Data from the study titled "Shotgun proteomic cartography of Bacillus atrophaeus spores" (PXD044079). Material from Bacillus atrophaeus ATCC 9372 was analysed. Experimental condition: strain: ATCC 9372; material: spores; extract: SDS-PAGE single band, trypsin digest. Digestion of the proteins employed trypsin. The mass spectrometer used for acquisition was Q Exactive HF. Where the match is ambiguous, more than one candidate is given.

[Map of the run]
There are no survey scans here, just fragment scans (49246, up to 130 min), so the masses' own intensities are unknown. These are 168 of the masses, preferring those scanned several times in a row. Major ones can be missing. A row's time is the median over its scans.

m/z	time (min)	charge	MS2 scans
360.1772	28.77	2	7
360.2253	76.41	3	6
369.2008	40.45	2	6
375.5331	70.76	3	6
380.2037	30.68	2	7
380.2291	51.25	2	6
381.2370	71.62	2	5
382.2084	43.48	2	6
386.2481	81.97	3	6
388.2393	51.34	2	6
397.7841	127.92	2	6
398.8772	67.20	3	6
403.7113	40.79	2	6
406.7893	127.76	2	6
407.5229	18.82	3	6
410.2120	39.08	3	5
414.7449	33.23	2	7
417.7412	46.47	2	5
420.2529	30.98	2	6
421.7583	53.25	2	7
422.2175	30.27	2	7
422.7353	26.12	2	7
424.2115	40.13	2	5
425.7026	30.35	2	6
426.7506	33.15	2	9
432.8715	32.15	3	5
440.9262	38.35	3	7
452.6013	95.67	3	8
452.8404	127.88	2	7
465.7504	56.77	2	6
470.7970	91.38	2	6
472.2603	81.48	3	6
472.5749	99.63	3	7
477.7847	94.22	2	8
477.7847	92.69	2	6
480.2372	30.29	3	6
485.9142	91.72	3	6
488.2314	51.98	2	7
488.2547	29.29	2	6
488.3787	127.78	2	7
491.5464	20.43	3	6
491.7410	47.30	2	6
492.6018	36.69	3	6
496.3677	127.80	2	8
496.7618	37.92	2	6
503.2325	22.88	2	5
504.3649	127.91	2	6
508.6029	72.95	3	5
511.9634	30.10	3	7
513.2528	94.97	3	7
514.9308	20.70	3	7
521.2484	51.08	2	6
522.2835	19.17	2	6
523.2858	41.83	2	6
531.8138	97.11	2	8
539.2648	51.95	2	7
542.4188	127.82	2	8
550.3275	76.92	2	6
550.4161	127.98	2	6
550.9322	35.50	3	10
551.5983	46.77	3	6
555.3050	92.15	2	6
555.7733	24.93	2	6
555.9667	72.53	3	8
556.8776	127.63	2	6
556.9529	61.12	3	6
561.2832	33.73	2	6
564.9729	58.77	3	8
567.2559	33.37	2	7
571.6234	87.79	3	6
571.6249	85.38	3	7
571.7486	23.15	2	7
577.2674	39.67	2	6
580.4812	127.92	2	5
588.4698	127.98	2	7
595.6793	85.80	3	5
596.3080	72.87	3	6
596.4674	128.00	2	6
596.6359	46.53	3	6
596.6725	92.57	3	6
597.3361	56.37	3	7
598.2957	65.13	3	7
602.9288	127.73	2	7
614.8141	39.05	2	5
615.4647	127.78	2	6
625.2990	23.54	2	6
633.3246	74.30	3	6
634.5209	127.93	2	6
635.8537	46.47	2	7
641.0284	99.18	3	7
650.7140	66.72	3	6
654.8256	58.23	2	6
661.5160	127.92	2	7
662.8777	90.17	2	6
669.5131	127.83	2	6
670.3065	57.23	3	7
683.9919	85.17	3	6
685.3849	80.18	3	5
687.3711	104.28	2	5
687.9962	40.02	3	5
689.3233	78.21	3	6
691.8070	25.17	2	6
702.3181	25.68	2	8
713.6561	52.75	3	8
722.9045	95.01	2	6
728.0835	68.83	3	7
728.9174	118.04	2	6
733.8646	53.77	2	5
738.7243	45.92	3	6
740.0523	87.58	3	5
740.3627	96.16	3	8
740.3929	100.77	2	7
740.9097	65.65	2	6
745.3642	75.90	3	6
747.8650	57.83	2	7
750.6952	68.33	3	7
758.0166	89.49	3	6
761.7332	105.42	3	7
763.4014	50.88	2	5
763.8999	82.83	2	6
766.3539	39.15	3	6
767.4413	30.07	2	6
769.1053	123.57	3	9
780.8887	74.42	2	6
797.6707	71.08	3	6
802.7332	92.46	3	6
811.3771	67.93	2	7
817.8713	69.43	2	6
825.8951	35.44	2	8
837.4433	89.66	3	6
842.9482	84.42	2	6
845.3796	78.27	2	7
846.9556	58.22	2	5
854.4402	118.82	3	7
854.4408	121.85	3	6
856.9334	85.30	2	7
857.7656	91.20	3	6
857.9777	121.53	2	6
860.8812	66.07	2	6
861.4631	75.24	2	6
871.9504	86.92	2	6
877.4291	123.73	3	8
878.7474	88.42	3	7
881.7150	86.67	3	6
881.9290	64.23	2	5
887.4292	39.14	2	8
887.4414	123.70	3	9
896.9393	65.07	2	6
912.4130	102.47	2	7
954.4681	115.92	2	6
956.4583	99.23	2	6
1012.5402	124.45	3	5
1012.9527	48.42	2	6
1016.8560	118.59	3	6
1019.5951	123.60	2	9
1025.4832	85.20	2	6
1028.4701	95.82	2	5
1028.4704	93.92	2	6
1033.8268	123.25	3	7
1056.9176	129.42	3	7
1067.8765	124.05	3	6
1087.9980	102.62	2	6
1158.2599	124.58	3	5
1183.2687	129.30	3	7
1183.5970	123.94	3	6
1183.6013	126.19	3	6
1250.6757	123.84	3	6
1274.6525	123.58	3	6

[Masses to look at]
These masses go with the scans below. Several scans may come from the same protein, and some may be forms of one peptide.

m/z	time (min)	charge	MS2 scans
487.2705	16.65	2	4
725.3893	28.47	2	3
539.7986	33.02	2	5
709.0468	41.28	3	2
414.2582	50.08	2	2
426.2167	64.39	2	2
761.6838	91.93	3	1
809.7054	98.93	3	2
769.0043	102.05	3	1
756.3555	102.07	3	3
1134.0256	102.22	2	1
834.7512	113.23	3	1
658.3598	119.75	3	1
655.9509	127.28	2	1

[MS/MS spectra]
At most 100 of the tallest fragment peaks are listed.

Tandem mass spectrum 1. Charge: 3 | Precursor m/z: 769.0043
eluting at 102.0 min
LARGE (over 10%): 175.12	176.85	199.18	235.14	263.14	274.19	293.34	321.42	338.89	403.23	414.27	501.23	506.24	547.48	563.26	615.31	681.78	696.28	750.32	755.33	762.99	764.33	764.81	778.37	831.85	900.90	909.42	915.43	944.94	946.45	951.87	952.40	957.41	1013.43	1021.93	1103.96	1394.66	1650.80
Interpretation: VYENC[Carbamidomethyl]ILMESIHYPDEVR, carrying a calcium ion in place of two protons (+37.947 Da) at an undetermined site (40%)
From: Non-homologous end joining protein Ku (ku, A0ABN3Z7J4), if the peptide is right
Fragment assignments: 175.12 -> y1, 274.19 -> y2, 403.23 -> y3, 615.31 -> y5, 778.37 -> y6, 915.43 -> y7, 957.41 -> y15++, 1021.93 -> y16++, 263.14 -> b2, 764.33 -> b12++, 501.23 -> y4-NH3, 755.33 -> y12-NH3++, 1013.43 -> y16-NH3++, 235.14 -> a2, 762.99 -> p-H2O+++

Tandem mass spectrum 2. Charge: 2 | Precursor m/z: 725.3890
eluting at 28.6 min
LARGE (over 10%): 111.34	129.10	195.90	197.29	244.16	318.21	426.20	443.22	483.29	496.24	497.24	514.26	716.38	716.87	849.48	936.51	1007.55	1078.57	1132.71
Interpretation: QDKAASPPATPAAPK (90%)
From: Non-homologous end joining protein Ku (ku, A0ABN3Z7J4)
Fragment assignments: 244.16 -> y2, 483.29 -> y5, 849.48 -> y9, 936.51 -> y10, 1007.55 -> y11, 1078.57 -> y12, 443.22 -> b4, 514.26 -> b5, 129.10 -> y1-H2O, 426.20 -> b4-NH3, 496.24 -> b5-H2O, 497.24 -> b5-NH3, 716.38 -> p-H2O++, 716.87 -> p-NH3++

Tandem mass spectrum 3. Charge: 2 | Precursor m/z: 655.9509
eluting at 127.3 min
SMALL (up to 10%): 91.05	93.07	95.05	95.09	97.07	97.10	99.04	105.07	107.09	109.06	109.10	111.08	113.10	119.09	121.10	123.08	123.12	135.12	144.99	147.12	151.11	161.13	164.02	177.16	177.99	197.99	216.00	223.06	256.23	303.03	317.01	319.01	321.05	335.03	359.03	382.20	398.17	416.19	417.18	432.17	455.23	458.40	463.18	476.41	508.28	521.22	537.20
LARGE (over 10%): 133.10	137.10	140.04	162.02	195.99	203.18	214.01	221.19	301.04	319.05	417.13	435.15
Interpretation: unidentified

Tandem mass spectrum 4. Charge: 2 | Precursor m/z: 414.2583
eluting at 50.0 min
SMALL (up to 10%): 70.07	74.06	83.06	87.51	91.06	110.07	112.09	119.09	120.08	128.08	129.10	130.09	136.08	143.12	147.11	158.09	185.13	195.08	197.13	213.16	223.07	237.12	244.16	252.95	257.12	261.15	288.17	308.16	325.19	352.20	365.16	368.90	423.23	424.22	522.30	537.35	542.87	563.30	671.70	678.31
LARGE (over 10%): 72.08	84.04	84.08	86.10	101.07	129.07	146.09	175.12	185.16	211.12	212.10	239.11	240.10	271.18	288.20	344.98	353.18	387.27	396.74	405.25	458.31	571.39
Interpretation: QQLAVLR (99%)
From: Non-homologous end joining protein Ku (ku, A0ABN3Z7J4)
Fragment assignments: 175.12 -> y1, 288.20 -> y2, 387.27 -> y3, 458.31 -> y4, 571.39 -> y5, 257.12 -> b2, 158.09 -> y1-NH3, 271.18 -> y2-NH3, 239.11 -> b2-H2O, 240.10 -> b2-NH3, 352.20 -> b3-H2O, 353.18 -> b3-NH3, 423.23 -> b4-H2O, 424.22 -> b4-NH3, 522.30 -> b5-H2O, 101.07 -> a1, 405.25 -> p-H2O++, 185.13 -> internal LA, 185.16 -> internal VL-CO, 213.16 -> internal VL, 72.08 -> immonium V, 84.04 -> immonium Q-NH3, 86.10 -> immonium L/I, 112.09 -> immonium R-NH3

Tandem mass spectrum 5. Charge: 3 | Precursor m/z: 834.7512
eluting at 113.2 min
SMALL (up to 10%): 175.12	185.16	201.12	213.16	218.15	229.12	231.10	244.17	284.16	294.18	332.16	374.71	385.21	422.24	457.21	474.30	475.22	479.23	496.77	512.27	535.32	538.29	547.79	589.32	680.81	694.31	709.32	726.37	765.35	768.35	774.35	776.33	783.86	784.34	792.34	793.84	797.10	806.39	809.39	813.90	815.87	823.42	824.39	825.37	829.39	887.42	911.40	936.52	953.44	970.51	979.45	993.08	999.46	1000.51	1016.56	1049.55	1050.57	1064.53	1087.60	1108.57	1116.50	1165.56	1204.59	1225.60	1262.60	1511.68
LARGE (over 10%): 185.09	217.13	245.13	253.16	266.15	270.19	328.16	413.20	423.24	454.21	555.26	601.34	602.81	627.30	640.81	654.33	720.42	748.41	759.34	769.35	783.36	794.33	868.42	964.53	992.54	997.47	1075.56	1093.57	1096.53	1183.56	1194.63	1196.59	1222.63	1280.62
Interpretation: LRPSFFPFTEPSVEVDVTC[Carbamidomethyl]FK (99%)
From: Phenylalanine--tRNA ligase alpha subunit (pheS, A0ABN3ZGE0)
Fragment assignments: 294.18 -> y2, 454.21 -> y3, 555.26 -> y4, 654.33 -> y5, 769.35 -> y6, 868.42 -> y7, 997.47 -> y8, 1096.53 -> y9, 1183.56 -> y10, 1280.62 -> y11, 640.81 -> y11++, 829.39 -> y14++, 270.19 -> b2, 601.34 -> b5, 748.41 -> b6, 374.71 -> b6++, 423.24 -> b7++, 992.54 -> b8, 496.77 -> b8++, 1222.63 -> b10, 979.45 -> y8-H2O, 1165.56 -> y10-H2O, 1262.60 -> y11-H2O, 253.16 -> b2-NH3, 175.12 -> b3-H2O++, 1075.56 -> b9-H2O, 538.29 -> b9-H2O++, 602.81 -> b10-H2O++, 809.39 -> b14-NH3++, 720.42 -> a6, 1194.63 -> a10, 185.09 -> internal PS, 201.12 -> internal VT, 217.13 -> internal FP-CO, 229.12 -> internal VE, 231.10 -> internal TE, 245.13 -> internal FP, 266.15 -> internal PSV-H2O, 284.16 -> internal PSV, 332.16 -> internal PSF, 413.20 -> internal EPSV, 475.22 -> internal PFTE, 479.23 -> internal PSFF, 512.27 -> internal PSVEV, 627.30 -> internal PSVEVD

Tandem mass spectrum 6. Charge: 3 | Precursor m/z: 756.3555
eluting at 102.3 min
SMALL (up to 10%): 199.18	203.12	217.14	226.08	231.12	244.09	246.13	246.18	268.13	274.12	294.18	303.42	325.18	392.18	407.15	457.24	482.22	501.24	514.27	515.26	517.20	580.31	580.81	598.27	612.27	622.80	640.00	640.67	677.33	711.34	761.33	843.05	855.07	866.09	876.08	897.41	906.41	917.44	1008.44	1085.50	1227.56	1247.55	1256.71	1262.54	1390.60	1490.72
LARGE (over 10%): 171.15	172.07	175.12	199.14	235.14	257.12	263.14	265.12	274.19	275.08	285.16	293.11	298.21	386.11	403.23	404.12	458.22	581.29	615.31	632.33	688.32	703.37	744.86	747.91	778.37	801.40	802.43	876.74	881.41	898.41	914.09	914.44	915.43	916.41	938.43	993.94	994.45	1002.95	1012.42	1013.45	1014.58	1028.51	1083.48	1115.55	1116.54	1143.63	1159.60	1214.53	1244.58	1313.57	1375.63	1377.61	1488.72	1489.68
Interpretation: VYENC[Carbamidomethyl]ILMESIHYPDEVR (99%)
From: Non-homologous end joining protein Ku (ku, A0ABN3Z7J4)
Fragment assignments: 175.12 -> y1, 274.19 -> y2, 403.23 -> y3, 615.31 -> y5, 778.37 -> y6, 915.43 -> y7, 458.22 -> y7++, 1028.51 -> y8, 1115.55 -> y9, 1244.58 -> y10, 622.80 -> y10++, 1375.63 -> y11, 688.32 -> y11++, 1488.72 -> y12, 744.86 -> y12++, 801.40 -> y13++, 881.41 -> y14++, 938.43 -> y15++, 1002.95 -> y16++, 263.14 -> b2, 392.18 -> b3, 1489.68 -> b12, 897.41 -> y7-H2O, 898.41 -> y7-NH3, 1227.56 -> y10-NH3, 993.94 -> y16-H2O++, 994.45 -> y16-NH3++, 761.33 -> b6-H2O, 235.14 -> a2, 226.08 -> internal EN-H2O, 244.09 -> internal EN, 246.13 -> internal C[Carbamidomethyl]I-CO, 265.12 -> internal YE-CO, 274.12 -> internal C[Carbamidomethyl]I, 275.08 -> internal NC[Carbamidomethyl], 293.11 -> internal YE, 386.11 -> internal ENC[Carbamidomethyl]-H2O, 404.12 -> internal ENC[Carbamidomethyl], 407.15 -> internal YEN, 501.24 -> internal SIHY, 517.20 -> internal ENC[Carbamidomethyl]I

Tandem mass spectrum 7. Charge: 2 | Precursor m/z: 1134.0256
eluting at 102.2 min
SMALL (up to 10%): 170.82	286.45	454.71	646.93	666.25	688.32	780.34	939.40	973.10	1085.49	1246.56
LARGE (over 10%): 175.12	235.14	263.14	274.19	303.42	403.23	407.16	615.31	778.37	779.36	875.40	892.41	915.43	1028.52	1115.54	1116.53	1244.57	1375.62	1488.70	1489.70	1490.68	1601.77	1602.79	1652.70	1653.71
The same neutral mass as scan 6, at another charge and at about the same time. Shared peaks include that scan's y6, y7, y8, y9, y10, y11, y11++ and y12.
Interpretation: VYENC[Carbamidomethyl]ILMESIHYPDEVR (99%)
From: Non-homologous end joining protein Ku (ku, A0ABN3Z7J4)
Fragment assignments: 175.12 -> y1, 274.19 -> y2, 403.23 -> y3, 615.31 -> y5, 778.37 -> y6, 915.43 -> y7, 1028.52 -> y8, 1115.54 -> y9, 1244.57 -> y10, 1375.62 -> y11, 688.32 -> y11++, 1488.70 -> y12, 1601.77 -> y13, 263.14 -> b2, 666.25 -> b5, 892.41 -> b7, 1489.70 -> b12, 875.40 -> b14++, 235.14 -> a2, 407.16 -> internal YEN

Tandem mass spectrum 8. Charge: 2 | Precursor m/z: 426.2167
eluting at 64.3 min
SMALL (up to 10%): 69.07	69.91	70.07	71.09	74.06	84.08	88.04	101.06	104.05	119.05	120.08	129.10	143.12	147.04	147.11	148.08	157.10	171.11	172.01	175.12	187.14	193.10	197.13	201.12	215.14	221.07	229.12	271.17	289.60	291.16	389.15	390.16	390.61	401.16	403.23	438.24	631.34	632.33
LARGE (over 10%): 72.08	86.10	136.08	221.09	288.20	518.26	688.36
Interpretation: YGIDDIR (99%)
From: Phenylalanine--tRNA ligase alpha subunit (pheS, A0ABN3ZGE0)
Fragment assignments: 175.12 -> y1, 288.20 -> y2, 403.23 -> y3, 518.26 -> y4, 631.34 -> y5, 688.36 -> y6, 221.09 -> b2, 271.17 -> y2-NH3, 193.10 -> a2, 143.12 -> internal GI-CO, 171.11 -> internal GI, 201.12 -> internal ID-CO, 229.12 -> internal ID, 401.16 -> internal GIDD, 86.10 -> immonium L/I, 88.04 -> immonium D, 136.08 -> immonium Y

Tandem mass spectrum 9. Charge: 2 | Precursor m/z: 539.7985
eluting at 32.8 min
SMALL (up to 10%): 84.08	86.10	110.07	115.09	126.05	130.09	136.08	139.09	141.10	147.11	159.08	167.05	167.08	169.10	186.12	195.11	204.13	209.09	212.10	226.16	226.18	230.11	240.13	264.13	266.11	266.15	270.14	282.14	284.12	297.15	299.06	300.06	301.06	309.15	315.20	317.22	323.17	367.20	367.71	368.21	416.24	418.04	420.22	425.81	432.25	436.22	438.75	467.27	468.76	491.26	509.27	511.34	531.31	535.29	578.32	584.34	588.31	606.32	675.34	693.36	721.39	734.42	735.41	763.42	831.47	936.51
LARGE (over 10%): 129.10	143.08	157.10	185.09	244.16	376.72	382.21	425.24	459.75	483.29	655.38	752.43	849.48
Against scan 2, the neutral mass is about 371.18 Da lighter. Recurring here: that scan's y2, y5, y9 and y10. Moved by the same mass: that scan's b5 to 143.08 (b2 here).
Interpretation: AASPPATPAAPK (99%)
From: Non-homologous end joining protein Ku (ku, A0ABN3Z7J4)
Fragment assignments: 147.11 -> y1, 244.16 -> y2, 315.20 -> y3, 483.29 -> y5, 584.34 -> y6, 655.38 -> y7, 752.43 -> y8, 376.72 -> y8++, 849.48 -> y9, 425.24 -> y9++, 936.51 -> y10, 468.76 -> y10++, 143.08 -> b2, 230.11 -> b3, 693.36 -> b8, 129.10 -> y1-H2O, 130.09 -> y1-NH3, 226.16 -> y2-H2O, 734.42 -> y8-H2O, 367.71 -> y8-H2O++, 368.21 -> y8-NH3++, 831.47 -> y9-H2O, 416.24 -> y9-H2O++, 459.75 -> y10-H2O++, 212.10 -> b3-H2O, 309.15 -> b4-H2O, 675.34 -> b8-H2O, 115.09 -> a2, 141.10 -> internal PA-CO, 157.10 -> internal SP-CO, 159.08 -> internal AS, 167.08 -> internal SP-H2O, 169.10 -> internal PA, 185.09 -> internal SP, 195.11 -> internal PP, 240.13 -> internal PAA, 264.13 -> internal SPP-H2O, 266.15 -> internal PPA, 270.14 -> internal PAT, 282.14 -> internal SPP, 367.20 -> internal PPAT, 509.27 -> internal PATPAA, 84.08 -> immonium K-NH3

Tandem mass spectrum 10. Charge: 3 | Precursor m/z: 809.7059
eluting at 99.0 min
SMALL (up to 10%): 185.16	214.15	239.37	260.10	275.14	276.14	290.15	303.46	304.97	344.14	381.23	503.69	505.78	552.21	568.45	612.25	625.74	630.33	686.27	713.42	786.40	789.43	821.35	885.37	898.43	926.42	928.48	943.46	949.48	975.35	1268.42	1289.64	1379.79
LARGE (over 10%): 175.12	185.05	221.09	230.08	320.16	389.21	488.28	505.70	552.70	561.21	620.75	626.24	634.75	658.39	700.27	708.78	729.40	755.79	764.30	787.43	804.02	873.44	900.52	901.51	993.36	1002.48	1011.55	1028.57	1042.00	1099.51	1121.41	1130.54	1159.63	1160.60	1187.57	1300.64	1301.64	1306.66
Interpretation: DNDDATHSHQFMQIEGLVVDR (99%)
From: Phenylalanine--tRNA ligase alpha subunit (pheS, A0ABN3ZGE0)
Fragment assignments: 175.12 -> y1, 290.15 -> y2, 389.21 -> y3, 488.28 -> y4, 658.39 -> y6, 787.43 -> y7, 900.52 -> y8, 1028.57 -> y9, 1159.63 -> y10, 1306.66 -> y11, 786.40 -> y13++, 898.43 -> y15++, 1042.00 -> y18++, 1099.51 -> y19++, 230.08 -> b2, 993.36 -> b9, 1121.41 -> b10, 561.21 -> b10++, 634.75 -> b11++, 700.27 -> b12++, 764.30 -> b13++, 885.37 -> b15++, 1011.55 -> y9-NH3, 505.78 -> y9-H2O++, 1289.64 -> y11-NH3, 975.35 -> b9-H2O, 552.21 -> b10-H2O++, 552.70 -> b10-NH3++, 625.74 -> b11-H2O++, 626.24 -> b11-NH3++, 755.79 -> b13-NH3++, 804.02 -> p-NH3+++, 260.10 -> internal MQ

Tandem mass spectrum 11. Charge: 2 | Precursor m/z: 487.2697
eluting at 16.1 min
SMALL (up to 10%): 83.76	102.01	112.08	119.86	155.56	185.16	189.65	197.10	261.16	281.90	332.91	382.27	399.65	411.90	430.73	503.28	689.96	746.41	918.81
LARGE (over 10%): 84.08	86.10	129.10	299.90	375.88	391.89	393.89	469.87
Interpretation: INDKLENK (99%)
From: Non-homologous end joining protein Ku (ku, A0ABN3Z7J4)
Fragment assignments: 261.16 -> y2, 503.28 -> y4, 746.41 -> y6, 430.73 -> y7++, 129.10 -> y1-H2O, 84.08 -> immonium K-NH3, 86.10 -> immonium L/I

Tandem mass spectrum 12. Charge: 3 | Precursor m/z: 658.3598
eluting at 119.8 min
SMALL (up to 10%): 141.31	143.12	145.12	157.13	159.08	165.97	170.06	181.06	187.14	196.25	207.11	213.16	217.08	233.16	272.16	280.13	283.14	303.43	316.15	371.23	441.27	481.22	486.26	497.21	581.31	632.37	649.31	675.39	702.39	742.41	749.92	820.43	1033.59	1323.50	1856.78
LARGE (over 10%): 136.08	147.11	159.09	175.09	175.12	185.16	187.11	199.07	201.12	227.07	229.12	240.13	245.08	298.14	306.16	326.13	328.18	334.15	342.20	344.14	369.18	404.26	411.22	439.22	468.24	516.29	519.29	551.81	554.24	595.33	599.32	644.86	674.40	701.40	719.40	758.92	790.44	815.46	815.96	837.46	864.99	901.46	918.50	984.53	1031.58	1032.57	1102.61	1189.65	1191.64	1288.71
Interpretation: EDVIDLVSALQASIDRTK (99%)
From: Non-homologous end joining protein Ku (ku, A0ABN3Z7J4)
Fragment assignments: 147.11 -> y1, 404.26 -> y3, 519.29 -> y4, 632.37 -> y5, 719.40 -> y6, 790.44 -> y7, 918.50 -> y8, 1031.58 -> y9, 516.29 -> y9++, 1102.61 -> y10, 551.81 -> y10++, 1189.65 -> y11, 595.33 -> y11++, 1288.71 -> y12, 644.86 -> y12++, 701.40 -> y13++, 758.92 -> y14++, 815.46 -> y15++, 864.99 -> y16++, 245.08 -> b2, 344.14 -> b3, 901.46 -> y8-NH3, 749.92 -> y14-H2O++, 227.07 -> b2-H2O, 326.13 -> b3-H2O, 439.22 -> b4-H2O, 554.24 -> b5-H2O, 217.08 -> a2, 316.15 -> a3, 159.08 -> internal SA, 185.16 -> internal VI-CO, 187.11 -> internal VS, 201.12 -> internal SI, 213.16 -> internal VI, 229.12 -> internal ID, 272.16 -> internal SAL, 328.18 -> internal DVI, 342.20 -> internal IDL, 371.23 -> internal LVSA, 441.27 -> internal VIDL, 815.96 -> y15++ isotope

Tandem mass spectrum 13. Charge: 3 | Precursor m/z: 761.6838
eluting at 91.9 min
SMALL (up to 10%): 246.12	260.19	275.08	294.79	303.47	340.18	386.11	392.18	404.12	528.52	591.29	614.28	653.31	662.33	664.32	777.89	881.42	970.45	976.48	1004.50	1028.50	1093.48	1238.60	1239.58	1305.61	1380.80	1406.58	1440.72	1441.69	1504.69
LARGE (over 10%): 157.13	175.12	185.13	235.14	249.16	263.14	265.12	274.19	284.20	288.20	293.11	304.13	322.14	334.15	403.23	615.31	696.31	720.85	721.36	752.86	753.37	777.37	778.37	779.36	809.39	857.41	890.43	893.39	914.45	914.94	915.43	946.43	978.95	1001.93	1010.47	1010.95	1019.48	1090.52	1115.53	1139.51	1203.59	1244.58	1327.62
Relative to scan 6, this peptide measures about 15.98 Da heavier. Recurring here: scan 6's y2, y3, y5, y6, y7, y8, y9 and y10. Moved by the same mass, divided by the ion's charge: scan 6's y11++ to 696.31, y12 to 1504.69, y12++ to 752.86, y13++ to 809.39, y15++ to 946.43.
Interpretation: VYENC[Carbamidomethyl]ILM[Oxidation]ESIHYPDEVR (99%)
From: Non-homologous end joining protein Ku (ku, A0ABN3Z7J4)
Fragment assignments: 175.12 -> y1, 274.19 -> y2, 403.23 -> y3, 615.31 -> y5, 778.37 -> y6, 915.43 -> y7, 1028.50 -> y8, 1115.53 -> y9, 1244.58 -> y10, 696.31 -> y11++, 1504.69 -> y12, 752.86 -> y12++, 809.39 -> y13++, 946.43 -> y15++, 1010.95 -> y16++, 263.14 -> b2, 392.18 -> b3, 614.28 -> y10-NH3++, 1327.62 -> y11-CH4SO, 720.85 -> y12-CH4SO++, 978.95 -> y16-CH4SO++, 1001.93 -> y16-H2O++, 235.14 -> a2, 265.12 -> internal YE-CO, 275.08 -> internal NC[Carbamidomethyl], 293.11 -> internal YE, 386.11 -> internal ENC[Carbamidomethyl]-H2O, 404.12 -> internal ENC[Carbamidomethyl]

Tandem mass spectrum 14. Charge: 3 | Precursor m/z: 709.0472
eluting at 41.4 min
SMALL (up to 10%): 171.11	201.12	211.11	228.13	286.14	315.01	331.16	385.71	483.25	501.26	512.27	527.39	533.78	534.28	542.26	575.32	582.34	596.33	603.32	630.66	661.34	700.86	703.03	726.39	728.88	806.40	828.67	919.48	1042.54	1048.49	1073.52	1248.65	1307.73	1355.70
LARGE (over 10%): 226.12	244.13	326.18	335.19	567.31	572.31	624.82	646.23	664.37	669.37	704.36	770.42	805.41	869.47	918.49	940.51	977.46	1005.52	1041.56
Interpretation: INDKLENKETAVTPGTAAPR (90%)
From: Non-homologous end joining protein Ku (ku, A0ABN3Z7J4)
Fragment assignments: 572.31 -> y6, 669.37 -> y7, 335.19 -> y7++, 770.42 -> y8, 385.71 -> y8++, 869.47 -> y9, 940.51 -> y10, 1041.56 -> y11, 228.13 -> b2, 1355.70 -> b12, 728.88 -> b13++, 326.18 -> y3-NH3, 211.11 -> b2-NH3, 567.31 -> b5-NH3, 533.78 -> b9-H2O++, 534.28 -> b9-NH3++, 918.49 -> b18-H2O++, 703.03 -> p-H2O+++, 201.12 -> internal VT, 244.13 -> internal DK
Looks chimeric with: AVDKSITEAEVTR [z=2] - 171.11 -> b2, 286.14 -> b3, 501.26 -> b5, 575.32 -> y5, 704.36 -> y6, 805.41 -> y7, 1005.52 -> y9

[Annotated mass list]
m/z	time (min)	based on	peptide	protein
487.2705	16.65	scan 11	INDKLENK	Non-homologous end joining protein Ku (A0ABN3Z7J4)
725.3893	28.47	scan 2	QDKAASPPATPAAPK	Non-homologous end joining protein Ku (A0ABN3Z7J4)
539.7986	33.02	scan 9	AASPPATPAAPK	Non-homologous end joining protein Ku (A0ABN3Z7J4)
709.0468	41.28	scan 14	INDKLENKETAVTPGTAAPR	Non-homologous end joining protein Ku (A0ABN3Z7J4)
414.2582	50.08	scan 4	QQLAVLR	Non-homologous end joining protein Ku (A0ABN3Z7J4)
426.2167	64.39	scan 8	YGIDDIR	pheS
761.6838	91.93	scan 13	VYENC[Carbamidomethyl]ILM[Oxidation]ESIHYPDEVR	Non-homologous end joining protein Ku (A0ABN3Z7J4)
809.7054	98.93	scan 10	DNDDATHSHQFMQIEGLVVDR	pheS
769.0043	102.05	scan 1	VYENC[Carbamidomethyl]ILMESIHYPDEVR with a calcium ion in place of two protons (+37.947 Da) (unlocalised) (only a guess)	Non-homologous end joining protein Ku (A0ABN3Z7J4), if the peptide is right
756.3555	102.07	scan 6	VYENC[Carbamidomethyl]ILMESIHYPDEVR	Non-homologous end joining protein Ku (A0ABN3Z7J4)
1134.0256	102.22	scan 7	VYENC[Carbamidomethyl]ILMESIHYPDEVR	Non-homologous end joining protein Ku (A0ABN3Z7J4)
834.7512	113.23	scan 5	LRPSFFPFTEPSVEVDVTC[Carbamidomethyl]FK	pheS
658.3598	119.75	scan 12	EDVIDLVSALQASIDRTK	Non-homologous end joining protein Ku (A0ABN3Z7J4)
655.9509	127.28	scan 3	unknown	-

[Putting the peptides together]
- Scans 2, 4, 6, 7, 9, 11, 12, 13 and 14: 7 peptides of Non-homologous end joining protein Ku (ku, A0ABN3Z7J4). These scans cover residues 147-171, 221-258 and 262-276 of its 294 residues. Scan 1 may belong here too.
- Scans 5, 8 and 10: 3 peptides of Phenylalanine--tRNA ligase alpha subunit (pheS, A0ABN3ZGE0). These scans cover residues 200-220, 247-267 and 322-328 of its 344 residues.